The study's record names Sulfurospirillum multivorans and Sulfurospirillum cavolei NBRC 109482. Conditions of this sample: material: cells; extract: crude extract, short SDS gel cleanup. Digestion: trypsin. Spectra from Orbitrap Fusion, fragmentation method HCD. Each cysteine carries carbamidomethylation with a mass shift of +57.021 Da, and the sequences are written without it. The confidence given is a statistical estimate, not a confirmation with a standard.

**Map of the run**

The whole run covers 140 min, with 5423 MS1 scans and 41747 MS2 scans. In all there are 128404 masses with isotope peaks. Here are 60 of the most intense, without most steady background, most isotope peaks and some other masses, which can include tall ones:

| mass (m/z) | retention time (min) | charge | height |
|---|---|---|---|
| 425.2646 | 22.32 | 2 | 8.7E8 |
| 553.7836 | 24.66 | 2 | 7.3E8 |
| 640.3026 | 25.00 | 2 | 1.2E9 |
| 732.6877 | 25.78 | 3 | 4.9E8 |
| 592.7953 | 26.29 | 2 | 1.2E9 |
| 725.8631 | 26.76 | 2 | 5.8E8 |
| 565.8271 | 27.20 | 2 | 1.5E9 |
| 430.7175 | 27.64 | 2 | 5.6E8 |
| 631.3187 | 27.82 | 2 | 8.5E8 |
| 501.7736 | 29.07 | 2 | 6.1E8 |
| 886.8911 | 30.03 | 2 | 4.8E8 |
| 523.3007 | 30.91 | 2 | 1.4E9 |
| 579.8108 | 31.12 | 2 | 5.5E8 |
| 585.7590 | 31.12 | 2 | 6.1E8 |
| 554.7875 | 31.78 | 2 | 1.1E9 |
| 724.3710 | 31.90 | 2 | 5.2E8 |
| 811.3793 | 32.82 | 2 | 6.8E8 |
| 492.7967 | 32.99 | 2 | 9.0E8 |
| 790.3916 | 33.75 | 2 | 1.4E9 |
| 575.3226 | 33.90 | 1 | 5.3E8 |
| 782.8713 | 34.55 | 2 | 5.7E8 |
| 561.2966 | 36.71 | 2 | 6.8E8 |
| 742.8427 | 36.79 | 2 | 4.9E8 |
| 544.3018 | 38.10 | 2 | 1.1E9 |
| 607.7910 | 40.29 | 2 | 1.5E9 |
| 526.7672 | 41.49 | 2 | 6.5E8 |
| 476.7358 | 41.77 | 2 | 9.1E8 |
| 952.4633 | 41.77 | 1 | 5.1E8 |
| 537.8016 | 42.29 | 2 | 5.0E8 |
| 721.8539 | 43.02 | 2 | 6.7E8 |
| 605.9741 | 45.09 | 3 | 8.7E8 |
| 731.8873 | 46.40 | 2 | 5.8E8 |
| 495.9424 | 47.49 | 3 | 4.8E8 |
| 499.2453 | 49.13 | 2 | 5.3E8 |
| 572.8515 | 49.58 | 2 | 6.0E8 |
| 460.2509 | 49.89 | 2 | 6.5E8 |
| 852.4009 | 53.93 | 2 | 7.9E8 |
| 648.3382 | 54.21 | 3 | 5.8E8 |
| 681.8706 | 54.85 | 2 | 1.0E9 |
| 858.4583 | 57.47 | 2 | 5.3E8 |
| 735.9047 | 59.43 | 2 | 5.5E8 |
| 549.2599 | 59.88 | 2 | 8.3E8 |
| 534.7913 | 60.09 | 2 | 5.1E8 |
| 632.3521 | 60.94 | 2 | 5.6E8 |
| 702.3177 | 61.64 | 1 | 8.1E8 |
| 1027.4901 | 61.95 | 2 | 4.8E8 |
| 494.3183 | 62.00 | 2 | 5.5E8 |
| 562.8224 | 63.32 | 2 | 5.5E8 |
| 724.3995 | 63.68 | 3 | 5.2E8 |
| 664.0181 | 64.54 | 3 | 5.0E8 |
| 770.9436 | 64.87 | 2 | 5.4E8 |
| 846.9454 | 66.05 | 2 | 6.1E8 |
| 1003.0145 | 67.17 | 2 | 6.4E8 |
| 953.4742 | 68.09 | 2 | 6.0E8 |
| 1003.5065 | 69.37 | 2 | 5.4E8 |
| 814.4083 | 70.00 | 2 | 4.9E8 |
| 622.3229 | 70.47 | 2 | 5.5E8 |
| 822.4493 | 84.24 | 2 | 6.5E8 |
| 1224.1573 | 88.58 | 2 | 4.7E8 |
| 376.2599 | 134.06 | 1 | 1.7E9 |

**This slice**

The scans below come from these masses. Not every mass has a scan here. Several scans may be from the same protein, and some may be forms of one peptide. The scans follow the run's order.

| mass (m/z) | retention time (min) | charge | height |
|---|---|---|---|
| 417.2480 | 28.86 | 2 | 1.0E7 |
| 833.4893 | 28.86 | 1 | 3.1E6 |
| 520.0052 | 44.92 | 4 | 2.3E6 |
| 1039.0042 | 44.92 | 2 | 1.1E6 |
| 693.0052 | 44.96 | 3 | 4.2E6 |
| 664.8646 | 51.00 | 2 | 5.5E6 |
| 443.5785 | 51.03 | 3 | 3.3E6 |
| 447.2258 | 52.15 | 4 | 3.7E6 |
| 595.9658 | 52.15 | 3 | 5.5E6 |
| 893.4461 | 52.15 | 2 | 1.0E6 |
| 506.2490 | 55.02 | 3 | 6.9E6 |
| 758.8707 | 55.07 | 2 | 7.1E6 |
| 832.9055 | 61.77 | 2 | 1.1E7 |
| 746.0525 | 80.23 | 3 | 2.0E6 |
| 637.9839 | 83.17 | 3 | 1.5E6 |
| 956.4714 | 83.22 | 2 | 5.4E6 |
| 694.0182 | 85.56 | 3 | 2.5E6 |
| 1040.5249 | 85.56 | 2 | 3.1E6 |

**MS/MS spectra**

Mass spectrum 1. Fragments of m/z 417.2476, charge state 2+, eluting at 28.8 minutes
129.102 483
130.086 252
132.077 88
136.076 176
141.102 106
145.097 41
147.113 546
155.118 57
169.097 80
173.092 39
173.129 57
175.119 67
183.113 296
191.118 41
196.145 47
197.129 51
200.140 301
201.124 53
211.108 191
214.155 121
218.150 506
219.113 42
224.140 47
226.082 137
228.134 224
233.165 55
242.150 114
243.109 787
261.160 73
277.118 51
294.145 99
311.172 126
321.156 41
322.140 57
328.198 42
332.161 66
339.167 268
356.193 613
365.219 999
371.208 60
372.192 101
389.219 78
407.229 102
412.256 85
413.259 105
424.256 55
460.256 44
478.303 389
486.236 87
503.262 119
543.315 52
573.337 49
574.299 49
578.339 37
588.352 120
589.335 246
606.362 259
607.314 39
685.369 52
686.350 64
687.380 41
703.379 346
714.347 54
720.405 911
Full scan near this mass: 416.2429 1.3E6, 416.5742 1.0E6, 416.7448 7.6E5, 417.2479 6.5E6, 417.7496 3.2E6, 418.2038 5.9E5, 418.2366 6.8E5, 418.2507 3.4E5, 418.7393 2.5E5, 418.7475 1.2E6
Best match: INQIFAK - 0.99
Peaks accounted for: y3 = 365.219, y6 = 720.405, internal NQ = 243.109, b3 = 356.193, y1 = 147.113, y2 = 218.150, y1-H2O = 129.102, y4 = 478.303, y6-NH3 = 703.379, a2 = 200.140, b3-NH3 = 339.167, y5 = 606.362, y1-NH3 = 130.086, y5-NH3 = 589.335, b2 = 228.134, b2-NH3 = 211.108, internal QI-CO = 214.155, internal NQIF = 503.262, internal QI = 242.150, internal QIF = 389.219, internal IF = 261.160, internal IF-CO = 233.165, y2-NH3 = 201.124, internal QIFA = 460.256, a3 = 328.198, internal FA = 219.113, b6 = 687.380, internal FA-CO = 191.118

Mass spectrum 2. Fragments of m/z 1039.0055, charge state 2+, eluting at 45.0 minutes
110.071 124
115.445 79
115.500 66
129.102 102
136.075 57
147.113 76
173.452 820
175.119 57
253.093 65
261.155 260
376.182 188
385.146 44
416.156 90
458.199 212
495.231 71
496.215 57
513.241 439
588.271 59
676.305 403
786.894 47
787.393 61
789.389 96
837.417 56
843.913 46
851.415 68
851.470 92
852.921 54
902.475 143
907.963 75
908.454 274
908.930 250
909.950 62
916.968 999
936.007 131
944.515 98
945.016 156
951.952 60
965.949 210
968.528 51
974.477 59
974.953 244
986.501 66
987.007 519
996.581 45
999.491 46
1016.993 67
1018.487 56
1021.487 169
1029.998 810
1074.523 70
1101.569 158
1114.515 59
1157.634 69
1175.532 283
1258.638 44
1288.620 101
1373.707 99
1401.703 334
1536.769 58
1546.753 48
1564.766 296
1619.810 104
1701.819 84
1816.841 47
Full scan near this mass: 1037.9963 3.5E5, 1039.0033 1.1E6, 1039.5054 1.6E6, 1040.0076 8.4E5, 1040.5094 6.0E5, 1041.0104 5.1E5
Best match: EDGRPTYLAGDIIYHDNK - 0.99
Peaks accounted for: y16++ = 916.968, prec-H2O++ = 1029.998, y4 = 513.241, y5 = 676.305, b13 = 1401.703, b14 = 1564.766, b11 = 1175.532, y16-NH3++ = 908.454, y2 = 261.155, b16++ = 908.930, b4 = 458.199, b17++ = 965.949, y3 = 376.182, y7 = 902.475, H immonium = 110.071, y14 = 1619.810, y1-H2O = 129.102, b12 = 1288.620, a13 = 1373.707, y6 = 789.389, internal YHD = 416.156, b15 = 1701.819, y1 = 147.113, y16-H2O++ = 907.963, y4-H2O = 495.231, y9 = 1074.523, b15++ = 851.415, internal HD = 253.093, y17++ = 974.477, b11++ = 588.271, a14 = 1536.769, Y immonium = 136.075, y4-NH3 = 496.215, b14-H2O = 1546.753, b16 = 1816.841, y8-H2O = 999.491, y11 = 1258.638

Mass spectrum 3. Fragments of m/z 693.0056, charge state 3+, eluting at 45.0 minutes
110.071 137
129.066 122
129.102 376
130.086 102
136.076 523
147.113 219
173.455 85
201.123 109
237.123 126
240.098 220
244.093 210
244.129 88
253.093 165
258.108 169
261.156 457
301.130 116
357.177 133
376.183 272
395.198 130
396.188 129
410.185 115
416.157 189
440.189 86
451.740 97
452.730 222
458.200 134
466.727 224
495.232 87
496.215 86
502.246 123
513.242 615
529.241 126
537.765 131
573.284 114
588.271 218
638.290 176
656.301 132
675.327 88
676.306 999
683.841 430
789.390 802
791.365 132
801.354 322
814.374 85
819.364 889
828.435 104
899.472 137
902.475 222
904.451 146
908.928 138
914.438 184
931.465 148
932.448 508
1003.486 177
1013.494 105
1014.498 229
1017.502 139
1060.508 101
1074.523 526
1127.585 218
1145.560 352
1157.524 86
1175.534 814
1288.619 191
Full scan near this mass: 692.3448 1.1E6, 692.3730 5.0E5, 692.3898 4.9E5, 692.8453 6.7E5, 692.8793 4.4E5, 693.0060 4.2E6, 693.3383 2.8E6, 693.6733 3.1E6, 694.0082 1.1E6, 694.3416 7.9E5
Same neutral mass as scan 2, at another charge and at about the same time. Shared peaks include scan 2's y1, y2, y3, y4, y5, y6, y7 and y9.
Best match: EDGRPTYLAGDIIYHDNK - 0.99
Peaks accounted for: y5 = 676.306, b7 = 819.364, b11 = 1175.534, y6 = 789.390, y4 = 513.242, y9 = 1074.523, Y immonium = 136.076, b8 = 932.448, y2 = 261.156, y1-H2O = 129.102, y10 = 1145.560, b7-H2O = 801.354, y3 = 376.183, b8++ = 466.727, y7 = 902.475, y1 = 147.113, b11++ = 588.271, internal AGD = 244.093, b12 = 1288.619, internal YHD = 416.157, b8-H2O = 914.438, b9 = 1003.486, b6-H2O = 638.290, internal HD = 253.093, a8 = 904.451, y8 = 1017.502, b16++ = 908.928, H immonium = 110.071, b4 = 458.200, internal LAGD = 357.177, b6 = 656.301, a7 = 791.365, y9++ = 537.765, y6++ = 395.198, internal IYHD = 529.241, b9++ = 502.246, internal AG = 129.066, internal YH = 301.130, b7++ = 410.185, y10++ = 573.284, y1-NH3 = 130.086, b10 = 1060.508, y7++ = 451.740, y2-NH3 = 244.129, y4-H2O = 495.232, b11-H2O = 1157.524, y4-NH3 = 496.215, b4-H2O = 440.189

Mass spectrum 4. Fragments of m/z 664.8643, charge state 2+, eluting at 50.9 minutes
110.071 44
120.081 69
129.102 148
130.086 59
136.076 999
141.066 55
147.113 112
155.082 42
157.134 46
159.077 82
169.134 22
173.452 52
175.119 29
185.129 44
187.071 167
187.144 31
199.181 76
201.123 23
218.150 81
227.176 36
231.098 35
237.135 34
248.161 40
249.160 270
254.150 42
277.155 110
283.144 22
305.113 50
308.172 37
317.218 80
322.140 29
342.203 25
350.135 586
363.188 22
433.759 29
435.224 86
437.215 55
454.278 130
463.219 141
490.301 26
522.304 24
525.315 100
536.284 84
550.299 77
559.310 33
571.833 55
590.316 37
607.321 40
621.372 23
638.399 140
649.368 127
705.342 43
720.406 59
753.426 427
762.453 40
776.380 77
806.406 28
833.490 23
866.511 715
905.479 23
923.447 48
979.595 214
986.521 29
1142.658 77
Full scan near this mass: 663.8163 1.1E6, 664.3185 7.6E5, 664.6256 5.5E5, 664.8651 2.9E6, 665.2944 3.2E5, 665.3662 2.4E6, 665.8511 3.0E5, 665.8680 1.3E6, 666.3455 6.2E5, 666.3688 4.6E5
Best match: GEYIIDLAHVAK - 0.99
Peaks accounted for: Y immonium = 136.076, y8 = 866.511, b3 = 350.135, y7 = 753.426, internal YI-CO = 249.160, y9 = 979.595, b2 = 187.071, y1-H2O = 129.102, b4 = 463.219, y6 = 638.399, y4 = 454.278, y1 = 147.113, internal YI = 277.155, y5 = 525.315, a4 = 435.224, a2 = 159.077, y2 = 218.150, y3 = 317.218, y10 = 1142.658, internal II-CO = 199.181, y1-NH3 = 130.086, y10++ = 571.833, internal DLAH = 437.215, internal LA-CO = 157.134, internal LA = 185.129, H immonium = 110.071, internal AHV = 308.172, internal II = 227.176, internal HV = 237.135, a3 = 322.140, y8++ = 433.759, y9++ = 490.301, internal IID = 342.203, y6-NH3 = 621.372, y2-NH3 = 201.123

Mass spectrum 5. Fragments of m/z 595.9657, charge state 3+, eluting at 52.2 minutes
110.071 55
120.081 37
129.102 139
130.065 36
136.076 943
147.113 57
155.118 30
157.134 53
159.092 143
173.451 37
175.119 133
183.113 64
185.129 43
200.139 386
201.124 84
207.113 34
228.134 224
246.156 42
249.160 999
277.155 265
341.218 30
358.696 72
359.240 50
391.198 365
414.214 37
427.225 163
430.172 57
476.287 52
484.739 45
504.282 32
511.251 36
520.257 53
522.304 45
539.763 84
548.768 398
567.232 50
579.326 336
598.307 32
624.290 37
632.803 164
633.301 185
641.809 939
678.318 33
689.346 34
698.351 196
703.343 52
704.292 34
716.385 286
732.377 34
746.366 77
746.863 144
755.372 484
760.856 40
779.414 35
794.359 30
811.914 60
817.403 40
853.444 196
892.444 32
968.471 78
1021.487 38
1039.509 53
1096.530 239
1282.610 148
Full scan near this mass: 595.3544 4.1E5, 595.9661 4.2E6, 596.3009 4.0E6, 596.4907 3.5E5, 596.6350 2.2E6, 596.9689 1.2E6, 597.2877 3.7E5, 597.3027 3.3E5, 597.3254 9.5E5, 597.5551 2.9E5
Best match: YINIWGADHHGYIAR - 0.99
Peaks accounted for: a2 = 249.160, Y immonium = 136.076, y11++ = 641.809, y13++ = 755.372, y10++ = 548.768, internal IN-CO = 200.139, b3 = 391.198, y5 = 579.326, y6 = 716.385, b2 = 277.155, y10 = 1096.530, internal IN = 228.134, y7 = 853.444, y12++ = 698.351, y11-NH3++ = 633.301, b11++ = 632.803, y7++ = 427.225, y11 = 1282.610, y13-NH3++ = 746.863, W immonium = 159.092, y1 = 175.119, y10-H2O++ = 539.763, y8 = 968.471, y13-H2O++ = 746.366, y6++ = 358.696, y14++ = 811.914, internal WGAD = 430.172, H immonium = 110.071, y9 = 1039.509, y9++ = 520.257, internal IA-CO = 157.134, a4 = 476.287, y3 = 359.240, y8++ = 484.739, y4 = 522.304, internal IA = 185.129, y2 = 246.156, internal NIW = 414.214, b11-NH3++ = 624.290, y9-H2O++ = 511.251, y12-H2O++ = 689.346, b4 = 504.282, internal INI = 341.218

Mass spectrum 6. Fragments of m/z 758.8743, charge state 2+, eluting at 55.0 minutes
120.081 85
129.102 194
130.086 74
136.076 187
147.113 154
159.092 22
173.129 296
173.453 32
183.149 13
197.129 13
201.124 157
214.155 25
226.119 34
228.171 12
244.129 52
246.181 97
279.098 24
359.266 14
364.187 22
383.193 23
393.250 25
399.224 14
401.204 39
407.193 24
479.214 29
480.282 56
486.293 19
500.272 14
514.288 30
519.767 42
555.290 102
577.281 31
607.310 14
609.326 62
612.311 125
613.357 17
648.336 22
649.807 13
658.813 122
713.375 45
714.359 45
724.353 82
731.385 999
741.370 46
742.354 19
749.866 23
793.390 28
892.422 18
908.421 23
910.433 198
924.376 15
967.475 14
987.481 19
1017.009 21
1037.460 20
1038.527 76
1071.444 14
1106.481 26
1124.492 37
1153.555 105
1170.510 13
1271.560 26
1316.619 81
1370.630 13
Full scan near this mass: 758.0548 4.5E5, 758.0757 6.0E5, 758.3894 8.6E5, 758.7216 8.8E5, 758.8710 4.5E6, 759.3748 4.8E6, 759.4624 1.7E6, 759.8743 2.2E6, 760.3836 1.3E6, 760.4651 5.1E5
Best match: SLYDKWDESFVK - 0.90
Peaks accounted for: a2 = 173.129, y7 = 910.433, y1-H2O = 129.102, Y immonium = 136.076, b2 = 201.124, y1 = 147.113, y10++ = 658.813, y9 = 1153.555, y2 = 246.181, F immonium = 120.081, y6 = 724.353, y10 = 1316.619, y8 = 1038.527, y1-NH3 = 130.086, y5 = 609.326, y4 = 480.282, internal DK = 244.129, y8++ = 519.767, b9 = 1124.492, y9++ = 577.281, b4 = 479.214, b6 = 793.390, b9-H2O = 1106.481, b10 = 1271.560, y3 = 393.250, internal YD = 279.098, internal YDK = 407.193, prec-H2O++ = 749.866, b7 = 908.421, W immonium = 159.092, b3 = 364.187, b8 = 1037.460, y7-H2O = 892.422, b5 = 607.310, y10-H2O++ = 649.807, b11 = 1370.630, y2-H2O = 228.171

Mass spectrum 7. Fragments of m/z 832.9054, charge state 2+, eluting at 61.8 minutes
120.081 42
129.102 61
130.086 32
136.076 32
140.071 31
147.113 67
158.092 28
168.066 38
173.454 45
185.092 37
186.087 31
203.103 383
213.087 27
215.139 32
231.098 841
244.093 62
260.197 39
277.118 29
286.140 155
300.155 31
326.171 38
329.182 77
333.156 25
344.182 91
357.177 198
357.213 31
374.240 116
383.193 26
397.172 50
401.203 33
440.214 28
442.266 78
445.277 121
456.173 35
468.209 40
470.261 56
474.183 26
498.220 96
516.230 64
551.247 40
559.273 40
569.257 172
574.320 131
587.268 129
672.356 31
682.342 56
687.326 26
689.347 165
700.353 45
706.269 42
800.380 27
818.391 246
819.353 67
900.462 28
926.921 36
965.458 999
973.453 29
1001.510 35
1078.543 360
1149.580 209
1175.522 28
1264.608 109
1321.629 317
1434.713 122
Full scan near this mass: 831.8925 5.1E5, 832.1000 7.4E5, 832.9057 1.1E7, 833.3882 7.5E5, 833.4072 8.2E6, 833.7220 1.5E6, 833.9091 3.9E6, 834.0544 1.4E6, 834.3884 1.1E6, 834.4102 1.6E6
Best match: TELGDAIFEDEANIK - 0.99
Peaks accounted for: y8 = 965.458, b2 = 231.098, a2 = 203.103, y9 = 1078.543, y12 = 1321.629, y7 = 818.391, y10 = 1149.580, internal LGDA = 357.177, b6-H2O = 569.257, y6 = 689.347, internal LGD = 286.140, y5 = 574.320, b6 = 587.268, y13 = 1434.713, y4 = 445.277, y3 = 374.240, y11 = 1264.608, b5-H2O = 498.220, b3 = 344.182, y1 = 147.113, b5 = 516.230, internal GDA = 244.093, y1-H2O = 129.102, b7-H2O = 682.342, b7 = 700.353, F immonium = 120.081, a6 = 559.273, y2 = 260.197, b3-H2O = 326.171, b4 = 401.203, y1-NH3 = 130.086, a7 = 672.356, y3-NH3 = 357.213, internal AN = 186.087, internal ELG = 300.155, internal FE = 277.118, internal AN-CO = 158.092, y7-H2O = 800.380, b2-H2O = 213.087, b4-H2O = 383.193

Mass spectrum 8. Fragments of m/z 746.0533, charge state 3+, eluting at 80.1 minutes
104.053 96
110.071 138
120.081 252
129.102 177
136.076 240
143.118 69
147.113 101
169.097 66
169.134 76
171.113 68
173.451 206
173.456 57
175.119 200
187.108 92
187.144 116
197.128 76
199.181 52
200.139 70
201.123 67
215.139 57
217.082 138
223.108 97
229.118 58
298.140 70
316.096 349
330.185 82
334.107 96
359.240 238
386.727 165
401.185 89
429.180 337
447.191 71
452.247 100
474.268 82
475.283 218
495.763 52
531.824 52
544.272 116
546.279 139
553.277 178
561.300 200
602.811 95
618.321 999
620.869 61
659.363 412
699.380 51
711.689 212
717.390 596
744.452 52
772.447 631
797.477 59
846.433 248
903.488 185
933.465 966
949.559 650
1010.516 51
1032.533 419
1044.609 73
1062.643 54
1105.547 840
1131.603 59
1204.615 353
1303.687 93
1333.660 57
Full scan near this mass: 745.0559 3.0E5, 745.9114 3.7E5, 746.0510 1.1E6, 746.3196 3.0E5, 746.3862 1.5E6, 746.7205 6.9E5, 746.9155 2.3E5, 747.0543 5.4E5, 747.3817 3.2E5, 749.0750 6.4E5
Best match: RAGNFILMSDVVSEVGSDALR - 0.99
Peaks accounted for: y6 = 618.321, y9 = 933.465, b10 = 1105.547, b7 = 772.447, y7 = 717.390, y10 = 1032.533, b6 = 659.363, b11 = 1204.615, internal MSD-H2O = 316.096, F immonium = 120.081, y8 = 846.433, y3 = 359.240, y1 = 175.119, y5 = 561.300, b8 = 903.488, b10++ = 553.277, b7++ = 386.727, b5 = 546.279, internal SE = 217.082, y5-NH3 = 544.272, b8++ = 452.247, internal MSD = 334.107, M immonium = 104.053, b11++ = 602.811, b12 = 1303.687, internal VS = 187.108, y4 = 474.268, b6++ = 330.185, internal LMSD = 447.191, internal EV-CO = 201.123, internal VS-H2O = 169.097, y11 = 1131.603, internal EV = 229.118, y13 = 1333.660, a7 = 744.452, b9++ = 495.763, y7-H2O = 699.380

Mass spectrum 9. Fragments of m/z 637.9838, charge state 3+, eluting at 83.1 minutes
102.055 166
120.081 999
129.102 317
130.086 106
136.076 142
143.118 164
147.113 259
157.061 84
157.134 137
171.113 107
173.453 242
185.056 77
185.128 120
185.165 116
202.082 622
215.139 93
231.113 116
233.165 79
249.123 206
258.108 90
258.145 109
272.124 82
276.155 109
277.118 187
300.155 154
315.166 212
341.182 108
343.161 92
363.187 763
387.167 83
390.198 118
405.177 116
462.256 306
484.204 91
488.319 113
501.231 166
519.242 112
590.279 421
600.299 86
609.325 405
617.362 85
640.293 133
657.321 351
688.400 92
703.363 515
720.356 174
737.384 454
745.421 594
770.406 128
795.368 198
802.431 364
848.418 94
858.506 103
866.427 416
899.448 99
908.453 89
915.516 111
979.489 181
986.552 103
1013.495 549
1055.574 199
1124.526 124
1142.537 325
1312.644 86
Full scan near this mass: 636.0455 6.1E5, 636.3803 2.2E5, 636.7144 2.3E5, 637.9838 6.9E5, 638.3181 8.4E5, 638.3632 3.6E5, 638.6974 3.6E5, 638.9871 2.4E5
Best match: SNLADVGIEFEQFVSEK - 0.99
Peaks accounted for: F immonium = 120.081, y3 = 363.187, b2 = 202.082, y8 = 1013.495, y6 = 737.384, y7 = 866.427, y5 = 609.325, b7 = 657.321, y9 = 1142.537, y1-H2O = 129.102, y4 = 462.256, y1 = 147.113, b3 = 315.166, internal EF-CO = 249.123, internal EF = 277.118, y6-NH3 = 720.356, b5 = 501.231, E immonium = 102.055, internal GI-CO = 143.118, internal LAD = 300.155, internal LA-CO = 157.134, b7-NH3 = 640.293, b8 = 770.406, y9-H2O = 1124.526, internal LA = 185.128, internal FEQ = 405.177, internal IEFE = 519.242, y2-H2O = 258.145, y2 = 276.155, internal GI = 171.113, y1-NH3 = 130.086, b9 = 899.448, y7-H2O = 848.418, internal ADVG = 343.161, b5-NH3 = 484.204, internal EQ = 258.108, b6 = 600.299, y11 = 1312.644, internal FEQ-H2O = 387.167, internal DVG = 272.124, b2-NH3 = 185.056

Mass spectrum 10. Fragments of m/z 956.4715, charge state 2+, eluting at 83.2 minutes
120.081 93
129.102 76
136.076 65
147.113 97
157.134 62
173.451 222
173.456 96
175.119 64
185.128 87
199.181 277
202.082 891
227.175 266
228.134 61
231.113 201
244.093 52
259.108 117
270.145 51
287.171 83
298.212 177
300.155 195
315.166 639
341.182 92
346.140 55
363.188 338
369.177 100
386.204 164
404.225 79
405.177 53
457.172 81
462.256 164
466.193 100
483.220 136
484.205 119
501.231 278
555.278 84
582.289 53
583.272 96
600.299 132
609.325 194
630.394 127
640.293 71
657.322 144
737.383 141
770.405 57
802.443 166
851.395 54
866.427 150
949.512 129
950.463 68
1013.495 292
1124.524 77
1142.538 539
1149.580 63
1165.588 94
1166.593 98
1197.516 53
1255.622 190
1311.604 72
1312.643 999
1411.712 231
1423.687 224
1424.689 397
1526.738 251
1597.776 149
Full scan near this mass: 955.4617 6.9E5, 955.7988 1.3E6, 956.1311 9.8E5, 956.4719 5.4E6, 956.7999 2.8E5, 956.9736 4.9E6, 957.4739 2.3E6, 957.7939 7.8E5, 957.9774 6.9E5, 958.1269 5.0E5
The same neutral mass as scan 9, in a different charge state and at about the same time. The peaks in common include scan 9's y3, y4, y5, y6, y7, y8, y9 and y11.
Best match: SNLADVGIEFEQFVSEK - 0.99
Peaks accounted for: y11 = 1312.643, b2 = 202.082, b3 = 315.166, y9 = 1142.538, y3 = 363.188, y8 = 1013.495, b5 = 501.231, y13 = 1526.738, y12 = 1411.712, internal LAD = 300.155, y5 = 609.325, y10 = 1255.622, b4 = 386.204, y4 = 462.256, y7 = 866.427, y14 = 1597.776, b7 = 657.322, y6 = 737.383, b5-H2O = 483.220, b6 = 600.299, b5-NH3 = 484.205, b4-NH3 = 369.177, y1 = 147.113, b6-NH3 = 583.272, F immonium = 120.081, internal LA = 185.128, a3 = 287.171, y9-H2O = 1124.524, y1-H2O = 129.102, b7-NH3 = 640.293, internal LA-CO = 157.134, internal NL = 228.134, b8 = 770.405, b6-H2O = 582.289, internal FEQ = 405.177

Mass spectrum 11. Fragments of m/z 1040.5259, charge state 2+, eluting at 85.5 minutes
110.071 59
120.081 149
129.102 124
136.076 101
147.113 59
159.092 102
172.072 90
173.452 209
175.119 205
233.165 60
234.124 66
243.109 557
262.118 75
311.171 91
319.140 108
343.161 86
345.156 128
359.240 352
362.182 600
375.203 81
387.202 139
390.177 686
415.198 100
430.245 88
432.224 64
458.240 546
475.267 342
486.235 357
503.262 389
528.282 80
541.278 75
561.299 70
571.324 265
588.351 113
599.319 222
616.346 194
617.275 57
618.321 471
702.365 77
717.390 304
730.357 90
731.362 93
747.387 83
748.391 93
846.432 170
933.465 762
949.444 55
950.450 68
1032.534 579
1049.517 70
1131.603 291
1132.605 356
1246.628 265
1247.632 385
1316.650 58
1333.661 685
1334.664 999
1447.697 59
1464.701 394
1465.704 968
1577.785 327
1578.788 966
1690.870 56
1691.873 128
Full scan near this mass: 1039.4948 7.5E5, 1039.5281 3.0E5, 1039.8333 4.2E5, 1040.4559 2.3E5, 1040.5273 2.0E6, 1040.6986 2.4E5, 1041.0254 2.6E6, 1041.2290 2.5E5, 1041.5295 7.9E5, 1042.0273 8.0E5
Compared with scan 8, this peptide measures about 156.10 Da lighter. Recurring here: that scan's y5, y6, y7, y8, y9, y10, y11 and y13. Shifted by that mass: that scan's b5 to 390.177 (b4 here), b6 to 503.262 (b5 here), b7 to 616.346 (b6 here), b8 to 747.387 (b7 here), b10 to 949.444 (b9 here).
Best match: AGNFILMSDVVSEVGSDALR - 0.99
Peaks accounted for: y13 13C = 1334.664, y9 = 933.465, b4 = 390.177, y13 = 1333.661, a4 = 362.182, y10 = 1032.534, b3 = 243.109, y6 = 618.321, y14 = 1464.701, b5 = 503.262, y12 13C = 1247.632, b5-NH3 = 486.235, y11 13C = 1132.605, y3 = 359.240, a5 = 475.267, y15 = 1577.785, y7 = 717.390, y11 = 1131.603, y12 = 1246.628, b6-NH3 = 599.319, y1 = 175.119, b6 = 616.346, y8 = 846.432, F immonium = 120.081, a6 = 588.351, internal GNF = 319.140, b7-NH3 = 730.357, internal GN = 172.072, b7 = 747.387, internal NFI = 375.203, internal NF = 262.118, y5 = 561.299, internal NF-CO = 234.124, internal GNFI = 432.224, y16 = 1690.870, b9 = 949.444

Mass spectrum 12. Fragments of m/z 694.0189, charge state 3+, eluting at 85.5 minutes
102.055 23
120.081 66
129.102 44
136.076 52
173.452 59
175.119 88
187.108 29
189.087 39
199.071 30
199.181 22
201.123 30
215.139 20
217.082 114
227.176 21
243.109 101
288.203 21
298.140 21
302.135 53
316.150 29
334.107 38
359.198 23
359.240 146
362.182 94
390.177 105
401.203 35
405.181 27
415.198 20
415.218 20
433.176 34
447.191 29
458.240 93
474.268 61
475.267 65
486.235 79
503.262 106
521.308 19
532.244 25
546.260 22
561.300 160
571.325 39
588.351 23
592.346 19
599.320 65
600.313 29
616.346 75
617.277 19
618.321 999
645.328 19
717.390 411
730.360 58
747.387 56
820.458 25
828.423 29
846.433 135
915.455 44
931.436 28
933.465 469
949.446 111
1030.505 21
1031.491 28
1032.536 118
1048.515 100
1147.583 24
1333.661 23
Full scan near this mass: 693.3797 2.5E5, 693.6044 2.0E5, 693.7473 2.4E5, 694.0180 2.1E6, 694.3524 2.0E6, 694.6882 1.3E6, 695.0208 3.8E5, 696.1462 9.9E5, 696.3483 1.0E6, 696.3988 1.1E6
Same neutral mass as scan 11, in a different charge state and at about the same time. The peaks in common include that scan's y3, y5, y6, y7, y8, y9, y10 and y13.
Best match: AGNFILMSDVVSEVGSDALR - 0.99
Peaks accounted for: y6 = 618.321, y9 = 933.465, y7 = 717.390, y5 = 561.300, y3 = 359.240, y8 = 846.433, y10 = 1032.536, internal SE = 217.082, b9 = 949.446, b5 = 503.262, b4 = 390.177, b3 = 243.109, b10 = 1048.515, a4 = 362.182, y1 = 175.119, b5-NH3 = 486.235, b6 = 616.346, F immonium = 120.081, b6-NH3 = 599.320, a5 = 475.267, y4 = 474.268, b7-NH3 = 730.360, b7 = 747.387, internal SDV = 302.135, y9-H2O = 915.455, internal SE-CO = 189.087, internal MSD = 334.107, internal SDVV = 401.203, internal MSDV = 433.176, internal SE-H2O = 199.071, y6-H2O = 600.313, y8-H2O = 828.423, internal VS = 187.108, internal LMSD = 447.191, internal VSE = 316.150, b9-H2O = 931.436, b10-NH3 = 1031.491, b11 = 1147.583, E immonium = 102.055, y7++ = 359.198, y13 = 1333.661, a6 = 588.351, internal IL-CO = 199.181, b10-H2O = 1030.505, internal IL = 227.176, internal VSE-H2O = 298.140, y2 = 288.203, internal VVSE = 415.218

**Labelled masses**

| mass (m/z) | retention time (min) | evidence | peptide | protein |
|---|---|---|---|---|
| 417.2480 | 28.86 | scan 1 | INQIFAK | argS |
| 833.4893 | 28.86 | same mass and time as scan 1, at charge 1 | INQIFAK | argS |
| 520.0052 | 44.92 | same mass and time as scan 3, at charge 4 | EDGRPTYLAGDIIYHDNK | argS |
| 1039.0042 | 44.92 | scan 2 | EDGRPTYLAGDIIYHDNK | argS |
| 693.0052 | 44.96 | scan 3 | EDGRPTYLAGDIIYHDNK | argS |
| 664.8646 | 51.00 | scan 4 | GEYIIDLAHVAK | argS |
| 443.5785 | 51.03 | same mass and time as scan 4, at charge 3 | GEYIIDLAHVAK | argS |
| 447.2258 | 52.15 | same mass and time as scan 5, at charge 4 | YINIWGADHHGYIAR | argS |
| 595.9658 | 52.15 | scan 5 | YINIWGADHHGYIAR | argS |
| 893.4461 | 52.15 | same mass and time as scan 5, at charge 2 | YINIWGADHHGYIAR | argS |
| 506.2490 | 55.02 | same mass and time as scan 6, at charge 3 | SLYDKWDESFVK | argS |
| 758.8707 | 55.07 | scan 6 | SLYDKWDESFVK | argS |
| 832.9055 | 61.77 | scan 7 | TELGDAIFEDEANIK | argS |
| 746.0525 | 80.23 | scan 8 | RAGNFILMSDVVSEVGSDALR | argS |
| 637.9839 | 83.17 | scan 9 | SNLADVGIEFEQFVSEK | argS |
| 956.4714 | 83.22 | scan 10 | SNLADVGIEFEQFVSEK | argS |
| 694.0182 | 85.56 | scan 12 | AGNFILMSDVVSEVGSDALR | argS |
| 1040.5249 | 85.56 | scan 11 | AGNFILMSDVVSEVGSDALR | argS |

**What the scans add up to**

- Scans 1, 2, 3, 4, 5, 6, 7, 8, 9, 10, 11 and 12: 9 peptides of Arginine--tRNA ligase (argS, A0AA86AJU2). These scans cover residues 185-211, 227-255, 287-304, 312-326, 363-383 and 421-427 of its 528 residues.